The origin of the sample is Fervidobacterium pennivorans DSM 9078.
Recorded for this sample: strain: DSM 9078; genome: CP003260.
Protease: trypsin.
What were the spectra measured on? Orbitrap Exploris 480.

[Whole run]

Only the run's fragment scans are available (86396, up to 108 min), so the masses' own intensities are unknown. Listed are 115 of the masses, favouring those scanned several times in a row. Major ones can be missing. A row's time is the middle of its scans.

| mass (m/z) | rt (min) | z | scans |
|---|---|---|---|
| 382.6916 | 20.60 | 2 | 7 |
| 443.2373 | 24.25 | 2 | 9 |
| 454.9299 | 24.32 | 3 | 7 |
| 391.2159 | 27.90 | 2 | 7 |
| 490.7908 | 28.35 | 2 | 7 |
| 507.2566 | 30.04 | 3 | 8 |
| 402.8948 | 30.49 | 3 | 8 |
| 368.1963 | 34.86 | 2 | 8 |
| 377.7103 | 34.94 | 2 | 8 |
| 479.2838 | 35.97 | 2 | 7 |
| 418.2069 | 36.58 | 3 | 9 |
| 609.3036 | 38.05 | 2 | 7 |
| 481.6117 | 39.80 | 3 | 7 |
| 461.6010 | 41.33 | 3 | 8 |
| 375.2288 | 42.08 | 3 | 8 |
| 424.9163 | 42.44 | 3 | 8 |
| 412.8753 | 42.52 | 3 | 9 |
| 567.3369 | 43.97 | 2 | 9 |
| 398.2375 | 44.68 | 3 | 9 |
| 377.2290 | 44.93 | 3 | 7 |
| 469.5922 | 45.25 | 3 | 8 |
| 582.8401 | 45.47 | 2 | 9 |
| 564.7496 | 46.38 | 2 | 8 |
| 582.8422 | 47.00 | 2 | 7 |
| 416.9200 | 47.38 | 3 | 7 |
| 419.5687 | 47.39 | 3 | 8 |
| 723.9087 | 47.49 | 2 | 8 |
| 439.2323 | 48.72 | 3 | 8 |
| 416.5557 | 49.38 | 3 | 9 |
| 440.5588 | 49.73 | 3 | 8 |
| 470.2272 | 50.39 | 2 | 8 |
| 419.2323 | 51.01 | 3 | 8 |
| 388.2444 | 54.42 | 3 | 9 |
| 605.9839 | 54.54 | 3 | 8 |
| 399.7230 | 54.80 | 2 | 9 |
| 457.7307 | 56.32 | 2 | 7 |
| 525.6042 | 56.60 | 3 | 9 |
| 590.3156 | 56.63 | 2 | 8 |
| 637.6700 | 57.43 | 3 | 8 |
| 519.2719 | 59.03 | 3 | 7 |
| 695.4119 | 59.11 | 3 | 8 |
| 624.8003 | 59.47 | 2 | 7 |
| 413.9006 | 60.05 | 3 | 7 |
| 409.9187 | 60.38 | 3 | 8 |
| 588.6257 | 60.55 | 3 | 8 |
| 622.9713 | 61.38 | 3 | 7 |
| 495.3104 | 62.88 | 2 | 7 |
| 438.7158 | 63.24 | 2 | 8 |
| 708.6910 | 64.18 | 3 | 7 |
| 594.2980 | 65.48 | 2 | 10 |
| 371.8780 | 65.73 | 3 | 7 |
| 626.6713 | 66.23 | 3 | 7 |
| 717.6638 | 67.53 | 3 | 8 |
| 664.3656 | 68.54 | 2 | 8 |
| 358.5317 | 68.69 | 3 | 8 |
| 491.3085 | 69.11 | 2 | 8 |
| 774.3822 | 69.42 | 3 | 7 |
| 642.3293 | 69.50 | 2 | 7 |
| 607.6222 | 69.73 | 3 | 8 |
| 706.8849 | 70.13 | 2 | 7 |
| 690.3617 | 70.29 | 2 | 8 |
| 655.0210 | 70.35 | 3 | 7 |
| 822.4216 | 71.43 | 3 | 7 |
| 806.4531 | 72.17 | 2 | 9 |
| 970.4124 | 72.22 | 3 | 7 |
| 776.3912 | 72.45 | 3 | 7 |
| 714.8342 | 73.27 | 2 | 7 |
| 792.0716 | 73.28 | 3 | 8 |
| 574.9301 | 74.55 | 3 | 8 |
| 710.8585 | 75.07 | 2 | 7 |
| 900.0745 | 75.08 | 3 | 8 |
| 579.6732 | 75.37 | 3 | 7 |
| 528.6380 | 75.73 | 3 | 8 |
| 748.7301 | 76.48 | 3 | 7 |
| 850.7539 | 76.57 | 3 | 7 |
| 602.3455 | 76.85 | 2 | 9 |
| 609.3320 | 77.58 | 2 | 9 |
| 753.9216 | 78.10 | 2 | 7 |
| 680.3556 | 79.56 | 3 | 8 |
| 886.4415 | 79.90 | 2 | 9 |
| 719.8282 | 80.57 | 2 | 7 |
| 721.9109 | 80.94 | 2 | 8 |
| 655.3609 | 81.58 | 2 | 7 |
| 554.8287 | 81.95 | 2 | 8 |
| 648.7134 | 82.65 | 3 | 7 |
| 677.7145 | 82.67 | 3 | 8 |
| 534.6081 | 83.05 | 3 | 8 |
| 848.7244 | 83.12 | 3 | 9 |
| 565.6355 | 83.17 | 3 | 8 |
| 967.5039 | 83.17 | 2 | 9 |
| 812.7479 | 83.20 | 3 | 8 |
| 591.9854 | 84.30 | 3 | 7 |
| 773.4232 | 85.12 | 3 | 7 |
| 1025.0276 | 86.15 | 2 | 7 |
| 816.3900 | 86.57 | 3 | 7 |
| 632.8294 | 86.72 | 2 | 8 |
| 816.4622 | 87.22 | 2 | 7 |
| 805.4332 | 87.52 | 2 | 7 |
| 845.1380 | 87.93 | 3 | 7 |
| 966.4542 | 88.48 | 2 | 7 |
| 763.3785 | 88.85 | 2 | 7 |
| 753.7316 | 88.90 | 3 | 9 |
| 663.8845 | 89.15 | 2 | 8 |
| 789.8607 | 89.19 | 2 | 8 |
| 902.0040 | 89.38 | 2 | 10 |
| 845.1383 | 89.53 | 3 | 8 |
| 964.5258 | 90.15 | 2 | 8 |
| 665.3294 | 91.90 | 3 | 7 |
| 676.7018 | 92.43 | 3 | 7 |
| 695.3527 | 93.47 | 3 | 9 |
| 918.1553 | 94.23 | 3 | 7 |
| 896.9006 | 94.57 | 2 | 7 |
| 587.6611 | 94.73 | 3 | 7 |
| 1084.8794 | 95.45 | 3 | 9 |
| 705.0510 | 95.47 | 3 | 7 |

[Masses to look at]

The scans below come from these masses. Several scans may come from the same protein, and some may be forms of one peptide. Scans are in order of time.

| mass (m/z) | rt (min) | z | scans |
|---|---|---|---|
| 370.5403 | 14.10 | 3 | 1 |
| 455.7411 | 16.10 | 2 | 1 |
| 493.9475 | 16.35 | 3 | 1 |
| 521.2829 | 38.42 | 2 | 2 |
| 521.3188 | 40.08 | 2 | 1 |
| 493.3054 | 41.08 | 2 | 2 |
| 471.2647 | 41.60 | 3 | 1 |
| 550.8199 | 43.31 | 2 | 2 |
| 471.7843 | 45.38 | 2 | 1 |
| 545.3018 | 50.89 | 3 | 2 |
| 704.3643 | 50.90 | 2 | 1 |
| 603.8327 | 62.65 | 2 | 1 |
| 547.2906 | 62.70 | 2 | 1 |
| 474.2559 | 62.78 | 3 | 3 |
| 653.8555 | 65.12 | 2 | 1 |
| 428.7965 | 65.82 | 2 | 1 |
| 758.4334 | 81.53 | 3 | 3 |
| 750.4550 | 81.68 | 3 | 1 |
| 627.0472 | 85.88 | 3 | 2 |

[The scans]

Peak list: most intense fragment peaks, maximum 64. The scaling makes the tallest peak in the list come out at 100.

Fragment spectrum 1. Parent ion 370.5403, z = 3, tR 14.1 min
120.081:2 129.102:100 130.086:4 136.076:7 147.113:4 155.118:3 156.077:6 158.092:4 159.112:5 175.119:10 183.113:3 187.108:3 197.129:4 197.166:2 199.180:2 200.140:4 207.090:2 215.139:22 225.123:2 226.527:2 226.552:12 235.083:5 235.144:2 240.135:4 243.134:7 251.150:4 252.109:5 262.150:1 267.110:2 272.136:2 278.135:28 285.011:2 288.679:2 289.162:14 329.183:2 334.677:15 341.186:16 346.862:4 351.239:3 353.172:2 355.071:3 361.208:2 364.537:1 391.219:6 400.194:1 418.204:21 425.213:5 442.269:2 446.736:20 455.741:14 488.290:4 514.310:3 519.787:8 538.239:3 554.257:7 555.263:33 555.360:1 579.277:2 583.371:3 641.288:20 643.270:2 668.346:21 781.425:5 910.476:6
Top hit: AKEILHENR - 99%
Source protein: Inosine-5'-monophosphate dehydrogenase (guaB, H9UAF1)
Labelled peaks:
ion	m/z
y1-NH3	158.092
y1	175.119
b2-NH3	183.113
b2	200.140
internal EI-CO	215.139
internal EI-H2O	225.123
internal EI	243.134
internal LH	251.150
internal HE	267.110
y2-NH3	272.136
y4 2+	278.135
y2	289.162
b3	329.183
y5 2+	334.677
y8 3+	346.862
p-H2O 3+	364.537
y6 2+	391.219
y3-H2O	400.194
y3	418.204
b4	442.269
y7-H2O 2+	446.736
y7 2+	455.741
y8 2+	519.787
y4-NH3	538.239
y4	555.263
y5	668.346
y6	781.425
y7	910.476

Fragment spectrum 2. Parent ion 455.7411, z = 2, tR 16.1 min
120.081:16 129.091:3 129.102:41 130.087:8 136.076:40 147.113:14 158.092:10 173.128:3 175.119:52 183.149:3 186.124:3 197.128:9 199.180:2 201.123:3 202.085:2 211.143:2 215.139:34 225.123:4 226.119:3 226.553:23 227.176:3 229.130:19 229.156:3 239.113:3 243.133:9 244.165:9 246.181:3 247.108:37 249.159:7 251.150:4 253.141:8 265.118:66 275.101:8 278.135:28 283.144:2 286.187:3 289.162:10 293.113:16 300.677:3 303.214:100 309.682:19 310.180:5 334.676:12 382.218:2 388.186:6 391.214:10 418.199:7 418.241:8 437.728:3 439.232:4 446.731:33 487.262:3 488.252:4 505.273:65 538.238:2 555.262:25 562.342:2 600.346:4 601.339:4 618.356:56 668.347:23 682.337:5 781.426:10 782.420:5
Against scan 1, the neutral mass is about 199.13 Da lighter. The peaks in common include scan 1's y2, y3, y4, y4 2+, y5, y5 2+, y6 and y6 2+. Moved by the same mass: that scan's b4 to 243.133 (b2 here).
Top hit: EILHENR - 99%
Source protein: Inosine-5'-monophosphate dehydrogenase (guaB, H9UAF1)
Labelled peaks:
ion	m/z
y1-NH3	158.092
y1	175.119
a2	215.139
b2-H2O	225.123
b2	243.133
y4 2+	278.135
y2	289.162
y5 2+	334.676
y6-H2O 2+	382.218
y6 2+	391.214
y3	418.199
p-H2O 2+	446.731
y4-NH3	538.238
y4	555.262
y5	668.347
y6	781.426

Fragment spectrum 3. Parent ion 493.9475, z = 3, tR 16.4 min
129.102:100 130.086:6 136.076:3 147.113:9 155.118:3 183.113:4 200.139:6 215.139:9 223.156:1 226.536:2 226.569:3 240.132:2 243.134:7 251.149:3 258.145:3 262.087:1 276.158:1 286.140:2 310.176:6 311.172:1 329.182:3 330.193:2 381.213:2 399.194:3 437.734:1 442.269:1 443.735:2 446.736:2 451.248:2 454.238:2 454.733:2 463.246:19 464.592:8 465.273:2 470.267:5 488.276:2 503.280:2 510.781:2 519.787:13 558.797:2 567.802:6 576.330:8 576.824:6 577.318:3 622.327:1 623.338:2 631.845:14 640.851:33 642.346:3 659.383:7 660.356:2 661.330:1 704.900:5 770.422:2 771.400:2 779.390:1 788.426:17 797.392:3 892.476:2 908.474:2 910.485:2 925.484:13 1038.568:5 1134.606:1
Against scan 1, the neutral mass is about 370.22 Da heavier. Shared peaks include scan 1's b2, b3 and b4. Shifted by that mass, divided by the ion's charge: scan 1's y2 to 659.383 (y5 here), y3 to 788.426 (y6 here), y4 to 925.484 (y7 here), y4 2+ to 463.246 (y7 2+ here), y5 to 1038.568 (y8 here).
Top hit: AKEILHENRIEK - 99%
Source protein: Inosine-5'-monophosphate dehydrogenase (guaB, H9UAF1)
Labelled peaks:
ion	m/z
y1-H2O	129.102
y1-NH3	130.086
y1	147.113
b2-NH3	183.113
b2	200.139
internal EI-CO	215.139
internal LH-CO	223.156
internal EI	243.134
internal LH	251.149
y2-H2O	258.145
y2	276.158
b3-H2O	311.172
b3	329.182
y5 2+	330.193
b4	442.269
y7-H2O 2+	454.238
y7-NH3 2+	454.733
y7 2+	463.246
y11 3+	470.267
p-NH3 3+	488.276
y8-H2O 2+	510.781
y8 2+	519.787
y9 2+	576.330
y10-H2O 2+	631.845
y10 2+	640.851
y5	659.383
y11 2+	704.900
y6-H2O	770.422
y6-NH3	771.400
y6	788.426
y7	925.484
y8	1038.568

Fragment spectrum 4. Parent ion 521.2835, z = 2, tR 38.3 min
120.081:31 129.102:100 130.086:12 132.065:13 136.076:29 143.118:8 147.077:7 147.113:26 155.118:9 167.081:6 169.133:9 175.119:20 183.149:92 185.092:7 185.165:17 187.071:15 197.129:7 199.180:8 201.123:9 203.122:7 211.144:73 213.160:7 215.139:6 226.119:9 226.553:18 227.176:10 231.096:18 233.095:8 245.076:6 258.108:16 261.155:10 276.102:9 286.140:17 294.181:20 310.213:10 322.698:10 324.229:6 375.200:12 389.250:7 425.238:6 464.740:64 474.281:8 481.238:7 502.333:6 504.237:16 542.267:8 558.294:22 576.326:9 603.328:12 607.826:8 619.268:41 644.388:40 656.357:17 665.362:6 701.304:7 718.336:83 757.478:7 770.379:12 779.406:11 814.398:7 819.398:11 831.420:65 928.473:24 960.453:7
Top hit: LPLVDENNK - 99%
Source protein: Inosine-5'-monophosphate dehydrogenase (guaB, H9UAF1)
Labelled peaks:
ion	m/z
y1-H2O	129.102
y1-NH3	130.086
y1	147.113
a2	183.149
internal LV-CO	185.165
b2	211.144
internal LV	213.160
internal DE	245.076
y2	261.155
internal PLV	310.213
b3	324.229
y3	375.200
internal PLVD	425.238
y8 2+	464.740
y4	504.237
y5	619.268
y6-NH3	701.304
y6	718.336
y7-NH3	814.398
y7	831.420
y8	928.473
Probably mixed in: RIFGETDELINKK (3+), giving y3 389.250, b4 474.281, y4 502.333, b5 603.328, b7 819.398

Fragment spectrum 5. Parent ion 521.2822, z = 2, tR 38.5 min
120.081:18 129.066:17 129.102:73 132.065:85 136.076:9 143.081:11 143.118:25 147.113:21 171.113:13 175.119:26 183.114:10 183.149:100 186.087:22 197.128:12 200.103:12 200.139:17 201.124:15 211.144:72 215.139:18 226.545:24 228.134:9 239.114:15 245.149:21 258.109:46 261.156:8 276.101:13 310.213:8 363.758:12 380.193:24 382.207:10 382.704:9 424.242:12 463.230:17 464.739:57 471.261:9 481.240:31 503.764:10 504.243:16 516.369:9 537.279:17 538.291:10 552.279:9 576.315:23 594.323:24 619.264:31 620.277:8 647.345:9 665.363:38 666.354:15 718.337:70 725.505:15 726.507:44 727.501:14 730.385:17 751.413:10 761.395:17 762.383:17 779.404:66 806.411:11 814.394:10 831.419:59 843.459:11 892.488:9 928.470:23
The same precursor as scan 4 and at about the same time. Recurring here: scan 4's y1, y2, y4, y5, y6, y7, y8 and y8 2+.
Top hit: LPLVDENNK - 99%
Source protein: Inosine-5'-monophosphate dehydrogenase (guaB, H9UAF1)
Labelled peaks:
ion	m/z
y1-H2O	129.102
y1	147.113
a2	183.149
b2	211.144
y2	261.156
internal PLV	310.213
y8 2+	464.739
y4	504.243
y5	619.264
y6	718.337
y7-NH3	814.394
y7	831.419
y8	928.470

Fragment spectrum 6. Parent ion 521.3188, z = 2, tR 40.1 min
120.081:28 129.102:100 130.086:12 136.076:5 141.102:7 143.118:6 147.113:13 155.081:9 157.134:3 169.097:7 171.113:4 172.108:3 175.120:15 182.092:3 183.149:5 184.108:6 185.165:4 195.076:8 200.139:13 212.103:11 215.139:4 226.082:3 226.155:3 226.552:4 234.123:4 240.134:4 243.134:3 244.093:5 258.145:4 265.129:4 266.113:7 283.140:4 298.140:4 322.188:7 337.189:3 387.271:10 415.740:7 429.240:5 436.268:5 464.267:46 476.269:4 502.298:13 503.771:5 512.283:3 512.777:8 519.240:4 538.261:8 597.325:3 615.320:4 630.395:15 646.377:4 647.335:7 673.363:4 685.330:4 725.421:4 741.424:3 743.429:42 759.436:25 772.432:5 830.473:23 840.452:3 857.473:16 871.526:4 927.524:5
Top hit: VAKPGISLEK - 99%
Source protein: Inosine-5'-monophosphate dehydrogenase (guaB, H9UAF1)
Labelled peaks:
ion	m/z
y1-H2O	129.102
y1-NH3	130.086
a2	143.118
y1	147.113
b2	171.113
y2-H2O	258.145
y8 2+	436.268
y4	476.269
y6	646.377
y7-H2O	725.421
y7	743.429
y8	871.526

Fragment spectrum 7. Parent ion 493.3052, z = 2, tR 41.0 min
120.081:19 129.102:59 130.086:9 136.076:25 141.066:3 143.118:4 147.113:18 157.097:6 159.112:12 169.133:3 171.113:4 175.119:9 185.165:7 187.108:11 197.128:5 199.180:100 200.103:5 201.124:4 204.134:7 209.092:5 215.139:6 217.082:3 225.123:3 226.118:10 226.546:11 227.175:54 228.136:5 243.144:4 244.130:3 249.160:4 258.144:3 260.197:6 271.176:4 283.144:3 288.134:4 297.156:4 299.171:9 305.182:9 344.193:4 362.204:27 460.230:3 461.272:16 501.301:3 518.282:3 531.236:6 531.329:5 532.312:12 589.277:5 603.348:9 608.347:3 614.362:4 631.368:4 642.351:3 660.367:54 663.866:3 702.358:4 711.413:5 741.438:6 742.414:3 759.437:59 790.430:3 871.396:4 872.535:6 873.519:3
Top hit: LLVGAAVGTGK - 99%
Source protein: Inosine-5'-monophosphate dehydrogenase (guaB, H9UAF1)
Labelled peaks:
ion	m/z
y1-H2O	129.102
y1-NH3	130.086
internal AV-CO	143.118
y1	147.113
internal VG	157.097
internal AV	171.113
y2-NH3	187.108
a2	199.180
internal GAA	200.103
y2	204.134
b2	227.175
internal VGA	228.136
y6-NH3 2+	258.144
internal VGAA	299.171
y3	305.182
y4-H2O	344.193
y4	362.204
y5	461.272
y6	532.312
y7	603.348
y8	660.367
y9-NH3	742.414
y9	759.437

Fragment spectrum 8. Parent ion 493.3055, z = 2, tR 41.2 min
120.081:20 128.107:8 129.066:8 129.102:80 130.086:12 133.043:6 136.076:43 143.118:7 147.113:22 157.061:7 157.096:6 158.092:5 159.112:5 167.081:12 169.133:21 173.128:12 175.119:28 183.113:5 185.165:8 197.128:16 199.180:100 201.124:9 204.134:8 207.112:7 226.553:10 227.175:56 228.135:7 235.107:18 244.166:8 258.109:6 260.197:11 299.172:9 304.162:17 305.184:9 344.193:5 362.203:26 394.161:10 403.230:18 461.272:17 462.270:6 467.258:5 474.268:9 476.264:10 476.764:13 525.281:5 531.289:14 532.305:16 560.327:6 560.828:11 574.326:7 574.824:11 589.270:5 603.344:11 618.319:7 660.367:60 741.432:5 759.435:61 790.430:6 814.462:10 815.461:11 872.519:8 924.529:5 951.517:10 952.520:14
Same precursor as scan 7 and at about the same time. Shared peaks include scan 7's y2, y3, y4, y5, y6, y7, y8 and y9.
Top hit: LLVGAAVGTGK - 99%
Source protein: Inosine-5'-monophosphate dehydrogenase (guaB, H9UAF1)
Labelled peaks:
ion	m/z
internal GA	129.066
y1-H2O	129.102
y1-NH3	130.086
y1	147.113
internal VG	157.096
a2	199.180
y2	204.134
b2	227.175
internal VGA	228.135
internal VGAA	299.172
y3	305.184
y4-H2O	344.193
y4	362.203
y5	461.272
y6	532.305
y7	603.344
y8	660.367
y9-H2O	741.432
y9	759.435
y10	872.519

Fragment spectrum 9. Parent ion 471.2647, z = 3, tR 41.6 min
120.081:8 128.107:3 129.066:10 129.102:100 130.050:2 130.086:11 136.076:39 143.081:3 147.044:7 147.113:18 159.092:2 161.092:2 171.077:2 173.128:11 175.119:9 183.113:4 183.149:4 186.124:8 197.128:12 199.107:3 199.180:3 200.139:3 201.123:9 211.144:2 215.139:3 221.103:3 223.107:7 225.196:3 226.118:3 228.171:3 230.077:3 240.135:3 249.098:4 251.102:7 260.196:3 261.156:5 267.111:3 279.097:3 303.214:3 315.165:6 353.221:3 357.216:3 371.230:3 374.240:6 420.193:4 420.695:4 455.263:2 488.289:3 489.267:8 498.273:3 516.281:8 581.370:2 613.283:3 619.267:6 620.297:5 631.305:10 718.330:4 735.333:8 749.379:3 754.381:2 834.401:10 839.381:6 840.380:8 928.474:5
Compared with scan 4, this peptide measures about 370.22 Da heavier. The peaks in common include scan 4's y1, y2, y5, y6 and y8. Moved by the same mass: scan 4's b2 to 581.370 (b5 here).
Top hit: IEKLPLVDENNK - 90%
Source protein: Inosine-5'-monophosphate dehydrogenase (guaB, H9UAF1)
Labelled peaks:
ion	m/z
y1-H2O	129.102
y1-NH3	130.086
y1	147.113
a2	215.139
y2	261.156
b3-H2O	353.221
b3	371.230
b5	581.370
y5	619.267
y6	718.330
y8	928.474

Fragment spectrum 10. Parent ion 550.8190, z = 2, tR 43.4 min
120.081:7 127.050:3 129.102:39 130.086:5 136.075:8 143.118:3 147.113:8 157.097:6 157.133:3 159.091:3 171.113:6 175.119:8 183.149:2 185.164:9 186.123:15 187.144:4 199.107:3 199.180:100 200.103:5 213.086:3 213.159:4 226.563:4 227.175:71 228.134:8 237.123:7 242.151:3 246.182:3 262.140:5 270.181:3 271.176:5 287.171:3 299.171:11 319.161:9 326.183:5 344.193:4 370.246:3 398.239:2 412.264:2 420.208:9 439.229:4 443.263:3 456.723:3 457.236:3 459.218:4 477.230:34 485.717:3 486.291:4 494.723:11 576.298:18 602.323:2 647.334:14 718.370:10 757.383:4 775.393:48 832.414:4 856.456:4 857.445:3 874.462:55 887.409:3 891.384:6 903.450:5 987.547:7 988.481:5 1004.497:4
Relative to scan 8, this peptide measures about 115.03 Da heavier. The peaks in common include scan 8's b2. Moved by the same mass: that scan's y1 to 262.140 (y2 here), y2 to 319.161 (y3 here), y3 to 420.208 (y4 here), y4 to 477.230 (y5 here), y5 to 576.298 (y6 here).
Top hit: LLVGAAVGTGKD - 99%
Source protein: Inosine-5'-monophosphate dehydrogenase (guaB, H9UAF1)
Labelled peaks:
ion	m/z
internal VG-CO	129.102
internal AV-CO	143.118
internal VG	157.097
internal AV	171.113
internal LV-CO	185.164
internal GK	186.123
a2	199.180
internal GAA	200.103
internal LV	213.159
b2	227.175
internal VGA	228.134
internal AAV	242.151
y2	262.140
internal LVG	270.181
internal TGK	287.171
internal VGAA	299.171
y3	319.161
internal GTGK	344.193
y4	420.208
y5-H2O	459.218
y5	477.230
y6	576.298
y7	647.334
y8	718.370
y9-H2O	757.383
y9	775.393
y10-H2O	856.456
y10	874.462
y11	987.547

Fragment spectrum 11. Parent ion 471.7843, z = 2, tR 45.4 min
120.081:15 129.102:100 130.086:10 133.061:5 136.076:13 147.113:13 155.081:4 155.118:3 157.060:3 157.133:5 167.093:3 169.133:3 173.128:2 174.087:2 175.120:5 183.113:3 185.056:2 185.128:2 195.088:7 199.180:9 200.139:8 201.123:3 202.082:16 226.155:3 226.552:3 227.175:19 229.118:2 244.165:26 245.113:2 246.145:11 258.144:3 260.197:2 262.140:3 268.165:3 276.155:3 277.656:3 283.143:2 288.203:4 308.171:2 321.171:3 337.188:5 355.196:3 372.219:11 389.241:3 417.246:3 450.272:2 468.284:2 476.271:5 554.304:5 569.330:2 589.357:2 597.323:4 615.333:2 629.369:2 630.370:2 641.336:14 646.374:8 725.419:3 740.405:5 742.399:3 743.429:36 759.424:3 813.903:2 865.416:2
Relative to scan 6, the neutral mass is about 99.07 Da lighter. The peaks in common include that scan's y1, y4, y6 and y7.
Top hit: AKPGISLEK - 99%
Source protein: Inosine-5'-monophosphate dehydrogenase (guaB, H9UAF1)
Labelled peaks:
ion	m/z
y1-H2O	129.102
y1-NH3	130.086
y1	147.113
b2-NH3	183.113
b2	200.139
y2-H2O	258.144
internal PGI	268.165
y2	276.155
b4-NH3	337.188
internal PGIS	355.196
y7 2+	372.219
y3	389.241
b5-NH3	450.272
internal PGISL	468.284
y4	476.271
y5	589.357
internal PGISLE	597.323
y6	646.374
y7-H2O	725.419
y7	743.429

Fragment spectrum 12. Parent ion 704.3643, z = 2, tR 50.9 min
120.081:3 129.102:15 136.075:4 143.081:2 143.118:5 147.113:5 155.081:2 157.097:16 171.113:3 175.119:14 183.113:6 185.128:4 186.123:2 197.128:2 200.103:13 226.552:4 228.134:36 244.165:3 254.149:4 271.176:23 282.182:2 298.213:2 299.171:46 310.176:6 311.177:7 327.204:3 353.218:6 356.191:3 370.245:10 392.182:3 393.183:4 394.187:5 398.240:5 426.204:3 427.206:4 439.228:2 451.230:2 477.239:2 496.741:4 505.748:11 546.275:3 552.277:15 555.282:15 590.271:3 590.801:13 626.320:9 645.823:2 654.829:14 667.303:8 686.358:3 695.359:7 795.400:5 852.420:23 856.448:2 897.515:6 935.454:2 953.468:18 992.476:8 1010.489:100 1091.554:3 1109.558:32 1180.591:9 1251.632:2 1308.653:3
Top hit: VGAAVGTGKDTFER - 99%
Source protein: Inosine-5'-monophosphate dehydrogenase (guaB, H9UAF1)
Labelled peaks:
ion	m/z
F immonium	120.081
a2	129.102
internal AA	143.081
internal AV-CO	143.118
b2	157.097
internal AV	171.113
y1	175.119
internal GK	186.123
internal GAA	200.103
b3	228.134
a4	271.176
b4	299.171
a5	370.245
b5	398.240
y3	451.230
y8 2+	477.239
y9-H2O 2+	496.741
y9 2+	505.748
y10-H2O 2+	546.275
y4	552.277
y10 2+	555.282
y11 2+	590.801
y12 2+	626.320
y13-H2O 2+	645.823
y13 2+	654.829
y5	667.303
p-H2O 2+	695.359
y6	795.400
y7	852.420
b10	856.448
y8-H2O	935.454
y8	953.468
y9-H2O	992.476
y9	1010.489
y10-H2O	1091.554
y10	1109.558
y11	1180.591
y12	1251.632
y13	1308.653

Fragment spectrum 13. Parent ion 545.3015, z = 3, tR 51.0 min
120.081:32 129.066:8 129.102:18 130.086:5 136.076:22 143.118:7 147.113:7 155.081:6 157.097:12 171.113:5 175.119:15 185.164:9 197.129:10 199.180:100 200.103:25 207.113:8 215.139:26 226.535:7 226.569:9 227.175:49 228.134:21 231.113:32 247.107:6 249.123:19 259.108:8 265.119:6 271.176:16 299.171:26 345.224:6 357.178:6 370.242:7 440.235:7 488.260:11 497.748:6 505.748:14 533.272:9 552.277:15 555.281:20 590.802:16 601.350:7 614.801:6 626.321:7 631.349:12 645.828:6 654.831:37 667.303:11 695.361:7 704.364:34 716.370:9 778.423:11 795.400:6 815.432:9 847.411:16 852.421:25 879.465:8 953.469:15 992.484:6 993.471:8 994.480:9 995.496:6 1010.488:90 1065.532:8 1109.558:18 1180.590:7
Against scan 12, this peptide measures about 226.17 Da heavier. Recurring here: that scan's y9, y9 2+, y10, y10 2+, y11, y11 2+, y12 2+ and y13 2+.
Top hit: LLVGAAVGTGKDTFER - 99%
Source protein: Inosine-5'-monophosphate dehydrogenase (guaB, H9UAF1)
Labelled peaks:
ion	m/z
F immonium	120.081
internal GA	129.066
internal VG-CO	129.102
internal AV-CO	143.118
internal VG	157.097
internal AV	171.113
y1	175.119
a2	199.180
internal GAA	200.103
b2	227.175
internal VGA	228.134
internal TF-H2O	231.113
internal TF	249.123
internal VGAA	299.171
y9 2+	505.748
y4	552.277
y10 2+	555.281
y11 2+	590.802
y12 2+	626.321
y13-H2O 2+	645.828
y13 2+	654.831
y5	667.303
y14-H2O 2+	695.361
y14 2+	704.364
y6	795.400
y7	852.421
y8	953.469
y9-H2O	992.484
y9-NH3	993.471
y9-NH3 isotope	994.480
y9	1010.488
y10	1109.558
y11	1180.590

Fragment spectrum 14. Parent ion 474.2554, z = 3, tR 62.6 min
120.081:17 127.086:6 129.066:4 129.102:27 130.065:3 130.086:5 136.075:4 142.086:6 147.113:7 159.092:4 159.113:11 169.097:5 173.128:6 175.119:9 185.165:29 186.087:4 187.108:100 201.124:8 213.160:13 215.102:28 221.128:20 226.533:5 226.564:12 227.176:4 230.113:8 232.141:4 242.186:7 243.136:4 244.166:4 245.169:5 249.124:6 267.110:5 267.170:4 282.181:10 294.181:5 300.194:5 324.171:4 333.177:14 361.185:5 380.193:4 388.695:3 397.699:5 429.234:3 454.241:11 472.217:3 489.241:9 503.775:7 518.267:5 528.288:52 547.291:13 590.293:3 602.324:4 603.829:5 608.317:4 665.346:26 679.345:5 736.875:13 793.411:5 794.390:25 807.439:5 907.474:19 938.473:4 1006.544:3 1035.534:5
Top hit: DVLSVIEHPNAAR - 99%
Source protein: Inosine-5'-monophosphate dehydrogenase (guaB, H9UAF1)
Labelled peaks:
ion	m/z
internal LS-CO	173.128
y1	175.119
internal VL-CO	185.165
internal NA	186.087
a2	187.108
internal LS	201.124
internal VL	213.160
b2	215.102
internal IE	243.136
internal EH	267.110
a3	300.194
y6 2+	333.177
internal IEH	380.193
y7-H2O 2+	388.695
y7 2+	397.699
internal SVIE	429.234
y8 2+	454.241
y9 2+	503.775
y5	528.288
y10 2+	547.291
y11 2+	603.829
y6	665.346
y7	794.390
y8	907.474
y9	1006.544

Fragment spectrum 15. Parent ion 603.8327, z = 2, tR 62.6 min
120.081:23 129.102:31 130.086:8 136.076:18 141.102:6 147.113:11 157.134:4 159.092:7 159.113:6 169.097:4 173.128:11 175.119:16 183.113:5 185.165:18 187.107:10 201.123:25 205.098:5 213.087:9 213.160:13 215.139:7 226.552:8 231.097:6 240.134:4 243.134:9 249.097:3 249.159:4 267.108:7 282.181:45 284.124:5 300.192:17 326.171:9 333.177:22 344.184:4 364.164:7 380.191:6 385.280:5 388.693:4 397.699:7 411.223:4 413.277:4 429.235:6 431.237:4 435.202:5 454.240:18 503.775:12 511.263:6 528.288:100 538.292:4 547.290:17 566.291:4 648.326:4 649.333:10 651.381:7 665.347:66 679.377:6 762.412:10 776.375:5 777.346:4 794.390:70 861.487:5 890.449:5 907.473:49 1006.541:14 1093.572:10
Against scan 14, this peptide measures about 214.09 Da lighter. Shared peaks include that scan's y6 2+, y7, y7 2+, y8, y8 2+, y9, y9 2+ and y10 2+.
Top hit: LSVIEHPNAAR - 99%
Source protein: Inosine-5'-monophosphate dehydrogenase (guaB, H9UAF1)
Labelled peaks:
ion	m/z
internal SV-CO	159.113
internal SV-H2O	169.097
a2	173.128
y1	175.119
b2-H2O	183.113
internal VI-CO	185.165
internal SV	187.107
b2	201.123
internal VI	213.160
internal IE-CO	215.139
internal IE	243.134
internal EH-H2O	249.097
internal EH	267.108
b3-H2O	282.181
b3	300.192
y6 2+	333.177
internal EHP	364.164
internal IEH	380.191
a4	385.280
y7-H2O 2+	388.693
y7 2+	397.699
b4	413.277
internal SVIE	429.235
y4	431.237
y8 2+	454.240
y9 2+	503.775
y5-NH3	511.263
y5	528.288
y10 2+	547.290
y6-NH3	648.326
a6	651.381
y6	665.347
b6	679.377
y7-H2O	776.375
y7	794.390
y8-NH3	890.449
y8	907.473
y9	1006.541
y10	1093.572

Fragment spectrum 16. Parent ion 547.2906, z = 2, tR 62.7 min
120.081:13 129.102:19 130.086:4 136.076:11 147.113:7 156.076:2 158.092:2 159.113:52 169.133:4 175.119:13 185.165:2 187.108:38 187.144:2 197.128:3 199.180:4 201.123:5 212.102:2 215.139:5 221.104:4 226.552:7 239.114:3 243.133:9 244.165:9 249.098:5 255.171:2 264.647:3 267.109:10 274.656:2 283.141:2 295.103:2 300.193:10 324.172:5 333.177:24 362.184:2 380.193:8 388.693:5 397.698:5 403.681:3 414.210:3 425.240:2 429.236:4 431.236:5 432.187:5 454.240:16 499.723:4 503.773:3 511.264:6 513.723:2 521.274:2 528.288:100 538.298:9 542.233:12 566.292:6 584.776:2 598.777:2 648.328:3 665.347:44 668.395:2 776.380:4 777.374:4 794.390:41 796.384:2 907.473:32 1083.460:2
Against scan 15, the neutral mass is about 113.08 Da lighter. The peaks in common include scan 15's y5, y6, y6 2+, y7, y7 2+, y8, y8 2+ and y9 2+. Moved by the same mass: scan 15's b3 to 187.108 (b2 here), b4 to 300.193 (b3 here), b6 to 566.292 (b5 here).
Top hit: SVIEHPNAAR - 99%
Source protein: Inosine-5'-monophosphate dehydrogenase (guaB, H9UAF1)
Labelled peaks:
ion	m/z
y1-NH3	158.092
a2	159.113
y1	175.119
b2	187.108
internal PN	212.102
internal IE-CO	215.139
internal EH-CO	239.114
internal IE	243.133
internal EH-H2O	249.098
y5 2+	264.647
internal EH	267.109
internal PNA	283.141
b3	300.193
y6 2+	333.177
b7-H2O 2+	380.193
y7-H2O 2+	388.693
y7 2+	397.698
y4-NH3	414.210
b4	429.236
y4	431.236
y8 2+	454.240
y9 2+	503.773
y5-NH3	511.264
y5	528.288
a5	538.298
b5	566.292
y6	665.347
y7-H2O	776.380
y7	794.390
y8	907.473

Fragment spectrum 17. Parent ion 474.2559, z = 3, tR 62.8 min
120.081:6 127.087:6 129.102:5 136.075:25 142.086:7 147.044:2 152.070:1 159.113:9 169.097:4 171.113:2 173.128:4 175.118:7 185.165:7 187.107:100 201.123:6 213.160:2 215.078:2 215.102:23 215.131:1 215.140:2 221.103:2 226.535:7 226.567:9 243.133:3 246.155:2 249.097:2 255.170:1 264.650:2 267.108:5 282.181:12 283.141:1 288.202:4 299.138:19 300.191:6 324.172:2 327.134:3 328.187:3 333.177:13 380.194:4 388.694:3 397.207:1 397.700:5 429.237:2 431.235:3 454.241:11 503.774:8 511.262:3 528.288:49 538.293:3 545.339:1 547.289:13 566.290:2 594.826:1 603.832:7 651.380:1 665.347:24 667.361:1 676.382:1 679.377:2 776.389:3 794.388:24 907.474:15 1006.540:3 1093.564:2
The same precursor as scan 14 and at about the same time. The peaks in common include that scan's y7, y7 2+, y8, y8 2+, y9, y9 2+, y10 2+ and y11 2+.
Top hit: DVLSVIEHPNAAR - 99%
Source protein: Inosine-5'-monophosphate dehydrogenase (guaB, H9UAF1)
Labelled peaks:
ion	m/z
internal LS-CO	173.128
y1	175.118
internal VL-CO	185.165
a2	187.107
internal LS	201.123
internal VL	213.160
b2	215.102
internal IE-CO	215.140
internal IE	243.133
y2	246.155
internal EH-H2O	249.097
y5 2+	264.650
internal EH	267.108
internal PNA	283.141
a3	300.191
b3	328.187
y6 2+	333.177
internal IEH	380.194
y7-H2O 2+	388.694
b4-H2O	397.207
y7 2+	397.700
internal SVIE	429.237
y4	431.235
y8 2+	454.241
y9 2+	503.774
y5-NH3	511.262
y5	528.288
y10 2+	547.289
y11-H2O 2+	594.826
y11 2+	603.832
y6	665.347
y7	794.388
y8	907.474
y9	1006.540
y10	1093.564

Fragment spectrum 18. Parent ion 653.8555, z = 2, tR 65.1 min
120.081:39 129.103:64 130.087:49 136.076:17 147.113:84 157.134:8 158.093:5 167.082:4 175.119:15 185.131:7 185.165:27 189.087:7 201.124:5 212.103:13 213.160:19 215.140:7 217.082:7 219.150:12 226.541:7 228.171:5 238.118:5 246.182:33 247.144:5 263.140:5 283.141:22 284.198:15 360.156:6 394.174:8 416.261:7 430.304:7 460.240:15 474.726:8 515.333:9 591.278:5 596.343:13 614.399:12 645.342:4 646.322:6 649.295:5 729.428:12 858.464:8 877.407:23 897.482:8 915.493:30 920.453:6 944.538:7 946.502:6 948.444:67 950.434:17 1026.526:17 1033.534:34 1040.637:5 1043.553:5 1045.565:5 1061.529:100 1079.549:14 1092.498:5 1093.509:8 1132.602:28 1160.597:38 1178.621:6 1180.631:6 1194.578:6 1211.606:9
Top hit: DTFERVEALVK - 99%
Source protein: Inosine-5'-monophosphate dehydrogenase (guaB, H9UAF1)
Labelled peaks:
ion	m/z
F immonium	120.081
y1-H2O	129.103
y1-NH3	130.087
y1	147.113
internal AL-CO	157.134
internal AL	185.131
a2	189.087
b2	217.082
y2-H2O	228.171
y2	246.182
y4	430.304
b8 2+	474.726
y10 2+	596.343
p-NH3 2+	645.342
b5	649.295
b7	877.407
a8	920.453
b8	948.444
a9	1033.534
b9	1061.529
a10	1132.602
b10	1160.597
Probably mixed in: VIAAPFDMPSEK (2+), giving b2 213.160, b3 284.198, y4 460.240, y5 591.278, y8 950.434, y10 1092.498

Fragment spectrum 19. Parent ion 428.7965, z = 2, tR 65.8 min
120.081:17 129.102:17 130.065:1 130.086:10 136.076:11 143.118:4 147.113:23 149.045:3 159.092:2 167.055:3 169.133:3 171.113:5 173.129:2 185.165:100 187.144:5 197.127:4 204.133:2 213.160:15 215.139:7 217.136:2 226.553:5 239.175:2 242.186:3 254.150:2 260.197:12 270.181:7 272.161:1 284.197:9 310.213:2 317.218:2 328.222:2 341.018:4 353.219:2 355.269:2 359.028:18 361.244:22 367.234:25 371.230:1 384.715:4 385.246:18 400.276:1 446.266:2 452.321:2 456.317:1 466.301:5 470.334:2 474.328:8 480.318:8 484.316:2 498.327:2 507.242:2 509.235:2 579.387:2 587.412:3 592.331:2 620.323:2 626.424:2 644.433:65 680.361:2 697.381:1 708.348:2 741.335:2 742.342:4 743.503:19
Top hit: LVGLITIK - 99%
Source protein: Inosine-5'-monophosphate dehydrogenase (guaB, H9UAF1)
Labelled peaks:
ion	m/z
y1-H2O	129.102
y1-NH3	130.086
internal GL-CO	143.118
y1	147.113
internal GL	171.113
a2	185.165
internal IT-CO	187.144
internal IT-H2O	197.127
b2	213.160
internal IT	215.139
a3	242.186
y2	260.197
b3	270.181
internal GLI	284.197
internal LIT-H2O	310.213
internal LIT	328.222
y3	361.244
internal GLIT	385.246
y4-H2O	456.317
y4	474.328
b6-H2O	579.387
y5	587.412
y6-H2O	626.424
y6	644.433
y7	743.503

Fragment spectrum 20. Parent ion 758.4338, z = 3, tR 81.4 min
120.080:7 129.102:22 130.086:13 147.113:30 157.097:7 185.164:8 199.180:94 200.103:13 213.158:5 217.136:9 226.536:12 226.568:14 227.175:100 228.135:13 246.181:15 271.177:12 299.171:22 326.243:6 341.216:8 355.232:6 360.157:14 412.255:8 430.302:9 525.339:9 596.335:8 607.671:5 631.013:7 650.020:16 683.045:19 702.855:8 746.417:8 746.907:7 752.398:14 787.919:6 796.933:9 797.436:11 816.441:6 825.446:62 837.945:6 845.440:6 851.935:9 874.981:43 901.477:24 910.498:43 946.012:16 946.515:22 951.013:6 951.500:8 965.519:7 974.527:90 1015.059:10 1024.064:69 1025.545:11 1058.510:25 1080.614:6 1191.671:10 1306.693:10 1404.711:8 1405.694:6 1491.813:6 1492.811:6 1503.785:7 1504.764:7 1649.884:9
Relative to scan 13, the neutral mass is about 639.40 Da heavier. The peaks in common include scan 13's b2. Shifted by that mass, divided by the ion's charge: scan 13's y4 to 1191.671 (y10 here), y5 to 1306.693 (y11 here), y7 to 1491.813 (y13 here), y9 to 1649.884 (y15 here), y9 2+ to 825.446 (y15 2+ here).
Top hit: LLVGAAVGTGKDTFERVEALVK - 99%
Source protein: Inosine-5'-monophosphate dehydrogenase (guaB, H9UAF1)
Labelled peaks:
ion	m/z
F immonium	120.080
y1-H2O	129.102
y1-NH3	130.086
y1	147.113
internal VG	157.097
internal LV-CO	185.164
a2	199.180
internal GAA	200.103
internal LV	213.158
b2	227.175
internal VGA	228.135
y2	246.181
internal VGAA	299.171
b3	326.243
internal LVGA	341.216
y4	430.302
b6	525.339
y10 2+	596.335
y19 3+	650.020
y20 3+	683.045
y13 2+	746.417
y14 2+	796.933
y14 2+ isotope	797.436
y15-H2O 2+	816.441
y15 2+	825.446
y16 2+	874.981
y17 2+	910.498
y18 2+	946.012
y18 2+ isotope	946.515
y19-H2O 2+	965.519
y19 2+	974.527
y20-H2O 2+	1015.059
y20 2+	1024.064
y10	1191.671
y11	1306.693
y13	1491.813
y13 isotope	1492.811
y15	1649.884

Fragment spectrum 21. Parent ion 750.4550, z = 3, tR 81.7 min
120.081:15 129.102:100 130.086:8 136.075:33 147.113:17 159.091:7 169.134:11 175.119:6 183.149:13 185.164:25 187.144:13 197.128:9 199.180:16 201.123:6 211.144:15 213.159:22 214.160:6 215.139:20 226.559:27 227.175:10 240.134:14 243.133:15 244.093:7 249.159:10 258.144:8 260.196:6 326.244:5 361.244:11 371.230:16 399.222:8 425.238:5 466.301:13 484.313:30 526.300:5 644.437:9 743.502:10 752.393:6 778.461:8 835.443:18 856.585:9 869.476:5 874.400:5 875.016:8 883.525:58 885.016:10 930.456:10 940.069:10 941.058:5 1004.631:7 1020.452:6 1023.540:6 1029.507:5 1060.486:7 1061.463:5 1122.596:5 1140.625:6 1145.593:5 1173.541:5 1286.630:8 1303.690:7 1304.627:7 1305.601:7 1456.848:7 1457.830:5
Compared with scan 9, this peptide measures about 837.57 Da heavier. Shared peaks include scan 9's b3 and y1. Shifted by that mass: that scan's y5 to 1456.848 (y13 here).
Top hit: IEKLPLVDENNKLVGLITIK - 99%
Source protein: Inosine-5'-monophosphate dehydrogenase (guaB, H9UAF1)
Labelled peaks:
ion	m/z
y1-H2O	129.102
y1-NH3	130.086
y1	147.113
a2	215.139
b2	243.133
y2	260.196
y3	361.244
b3	371.230
internal PLVD	425.238
b4-H2O	466.301
b4	484.313
y6	644.437
y7	743.502
y14 2+	778.461
y8	856.585
y16-NH3 2+	875.016
y16 2+	883.525
y17 2+	940.069
y13	1456.848

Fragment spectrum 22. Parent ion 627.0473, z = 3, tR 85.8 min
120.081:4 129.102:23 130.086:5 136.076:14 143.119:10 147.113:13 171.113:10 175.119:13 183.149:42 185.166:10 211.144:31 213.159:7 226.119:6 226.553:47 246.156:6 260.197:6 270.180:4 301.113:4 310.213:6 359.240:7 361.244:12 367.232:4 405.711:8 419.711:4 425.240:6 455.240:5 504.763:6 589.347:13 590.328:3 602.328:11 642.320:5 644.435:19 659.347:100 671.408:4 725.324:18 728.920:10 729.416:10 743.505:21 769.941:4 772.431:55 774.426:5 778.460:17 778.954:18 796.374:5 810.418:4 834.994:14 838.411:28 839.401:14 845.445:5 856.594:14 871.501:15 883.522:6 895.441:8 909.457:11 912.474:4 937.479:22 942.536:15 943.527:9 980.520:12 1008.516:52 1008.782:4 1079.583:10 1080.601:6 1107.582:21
Against scan 21, the neutral mass is about 370.22 Da lighter. Recurring here: scan 21's y1, y2, y3, y6, y7, y8, y14 2+ and y16 2+.
Top hit: LPLVDENNKLVGLITIK - 99%
Source protein: Inosine-5'-monophosphate dehydrogenase (guaB, H9UAF1)
Labelled peaks:
ion	m/z
y1-H2O	129.102
y1-NH3	130.086
y1	147.113
a2	183.149
b2	211.144
y2	260.197
internal LVG	270.180
internal PLV	310.213
y3	361.244
internal PLVD	425.240
y6	644.435
y12 2+	671.408
y13 2+	728.920
y13 2+ isotope	729.416
y7	743.505
y14-NH3 2+	769.941
y14 2+	778.460
y15 2+	834.994
y8	856.594
y16 2+	883.522
b8	895.441
Probably mixed in: YFREEIVAVLGNELAR (3+), giving y1 175.119, y2 246.156, y3 359.240, y5 602.328, y6 659.347, b5 725.324, y7 772.431, b6 838.411, y8 871.501, b7 937.479, y9 942.536, b8 1008.516, b9 1107.582

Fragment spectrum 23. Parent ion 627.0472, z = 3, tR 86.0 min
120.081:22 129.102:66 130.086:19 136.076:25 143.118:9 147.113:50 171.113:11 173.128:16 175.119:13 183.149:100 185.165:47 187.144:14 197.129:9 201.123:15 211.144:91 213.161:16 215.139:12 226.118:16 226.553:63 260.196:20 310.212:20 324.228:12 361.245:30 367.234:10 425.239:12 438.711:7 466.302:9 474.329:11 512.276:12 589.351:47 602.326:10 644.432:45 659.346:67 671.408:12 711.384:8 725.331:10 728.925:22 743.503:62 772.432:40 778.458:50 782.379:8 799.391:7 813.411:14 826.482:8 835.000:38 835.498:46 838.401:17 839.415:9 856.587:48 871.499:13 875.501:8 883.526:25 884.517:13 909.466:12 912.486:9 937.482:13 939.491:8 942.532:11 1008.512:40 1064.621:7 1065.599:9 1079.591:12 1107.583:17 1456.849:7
Same precursor as scan 22 and at about the same time. The peaks in common include scan 22's y6, y7, y8, y12 2+, y13 2+, y14 2+, y15 2+ and y16 2+.
Top hit: LPLVDENNKLVGLITIK - 99%
Source protein: Inosine-5'-monophosphate dehydrogenase (guaB, H9UAF1)
Labelled peaks:
ion	m/z
y1-H2O	129.102
y1-NH3	130.086
internal GL-CO	143.118
y1	147.113
internal GL	171.113
a2	183.149
internal LV-CO	185.165
internal IT-CO	187.144
internal IT-H2O	197.129
b2	211.144
internal LV	213.161
internal IT	215.139
y2	260.196
internal PLV	310.212
b3	324.228
y3	361.245
internal PLVD	425.239
y4	474.329
b9 2+	512.276
y16 3+	589.351
y6	644.432
y12 2+	671.408
y13 2+	728.925
y7	743.503
y14 2+	778.458
y15-NH3 2+	826.482
y15 2+	835.000
y15 2+ isotope	835.498
y8	856.587
y16 2+	883.526
y13	1456.849
Probably mixed in: YFREEIVAVLGNELAR (3+), giving y1 175.119, y5 602.326, y6 659.346, y7 772.432, y8 871.499, b7 937.482, y9 942.532, b8 1008.512, b9 1107.583

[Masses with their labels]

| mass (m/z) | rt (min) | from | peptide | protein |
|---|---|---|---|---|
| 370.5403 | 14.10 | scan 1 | AKEILHENR | guaB |
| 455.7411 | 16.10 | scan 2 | EILHENR | guaB |
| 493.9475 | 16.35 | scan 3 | AKEILHENRIEK | guaB |
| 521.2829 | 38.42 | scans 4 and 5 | LPLVDENNK | guaB |
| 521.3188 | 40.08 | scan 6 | VAKPGISLEK | guaB |
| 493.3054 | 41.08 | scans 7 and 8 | LLVGAAVGTGK | guaB |
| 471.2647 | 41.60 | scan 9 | IEKLPLVDENNK | guaB |
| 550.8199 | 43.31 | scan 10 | LLVGAAVGTGKD | guaB |
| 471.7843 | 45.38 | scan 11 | AKPGISLEK | guaB |
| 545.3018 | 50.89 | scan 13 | LLVGAAVGTGKDTFER | guaB |
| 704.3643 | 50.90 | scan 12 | VGAAVGTGKDTFER | guaB |
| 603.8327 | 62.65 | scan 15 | LSVIEHPNAAR | guaB |
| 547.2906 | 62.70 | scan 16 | SVIEHPNAAR | guaB |
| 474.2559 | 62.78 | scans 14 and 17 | DVLSVIEHPNAAR | guaB |
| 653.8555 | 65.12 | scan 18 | DTFERVEALVK | guaB |
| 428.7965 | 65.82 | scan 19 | LVGLITIK | guaB |
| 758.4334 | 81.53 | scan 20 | LLVGAAVGTGKDTFERVEALVK | guaB |
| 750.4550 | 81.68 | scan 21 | IEKLPLVDENNKLVGLITIK | guaB |
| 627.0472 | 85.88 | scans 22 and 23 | LPLVDENNKLVGLITIK | guaB |

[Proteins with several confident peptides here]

- Scans 1, 2, 3, 4, 5, 6, 7, 8, 9, 10, 11, 12, 13, 14, 15, 16, 17, 18, 19, 20, 21, 22 and 23: 19 peptides of Inosine-5'-monophosphate dehydrogenase (guaB, H9UAF1). These scans cover residues 179-230 and 236-257 of its 504 residues.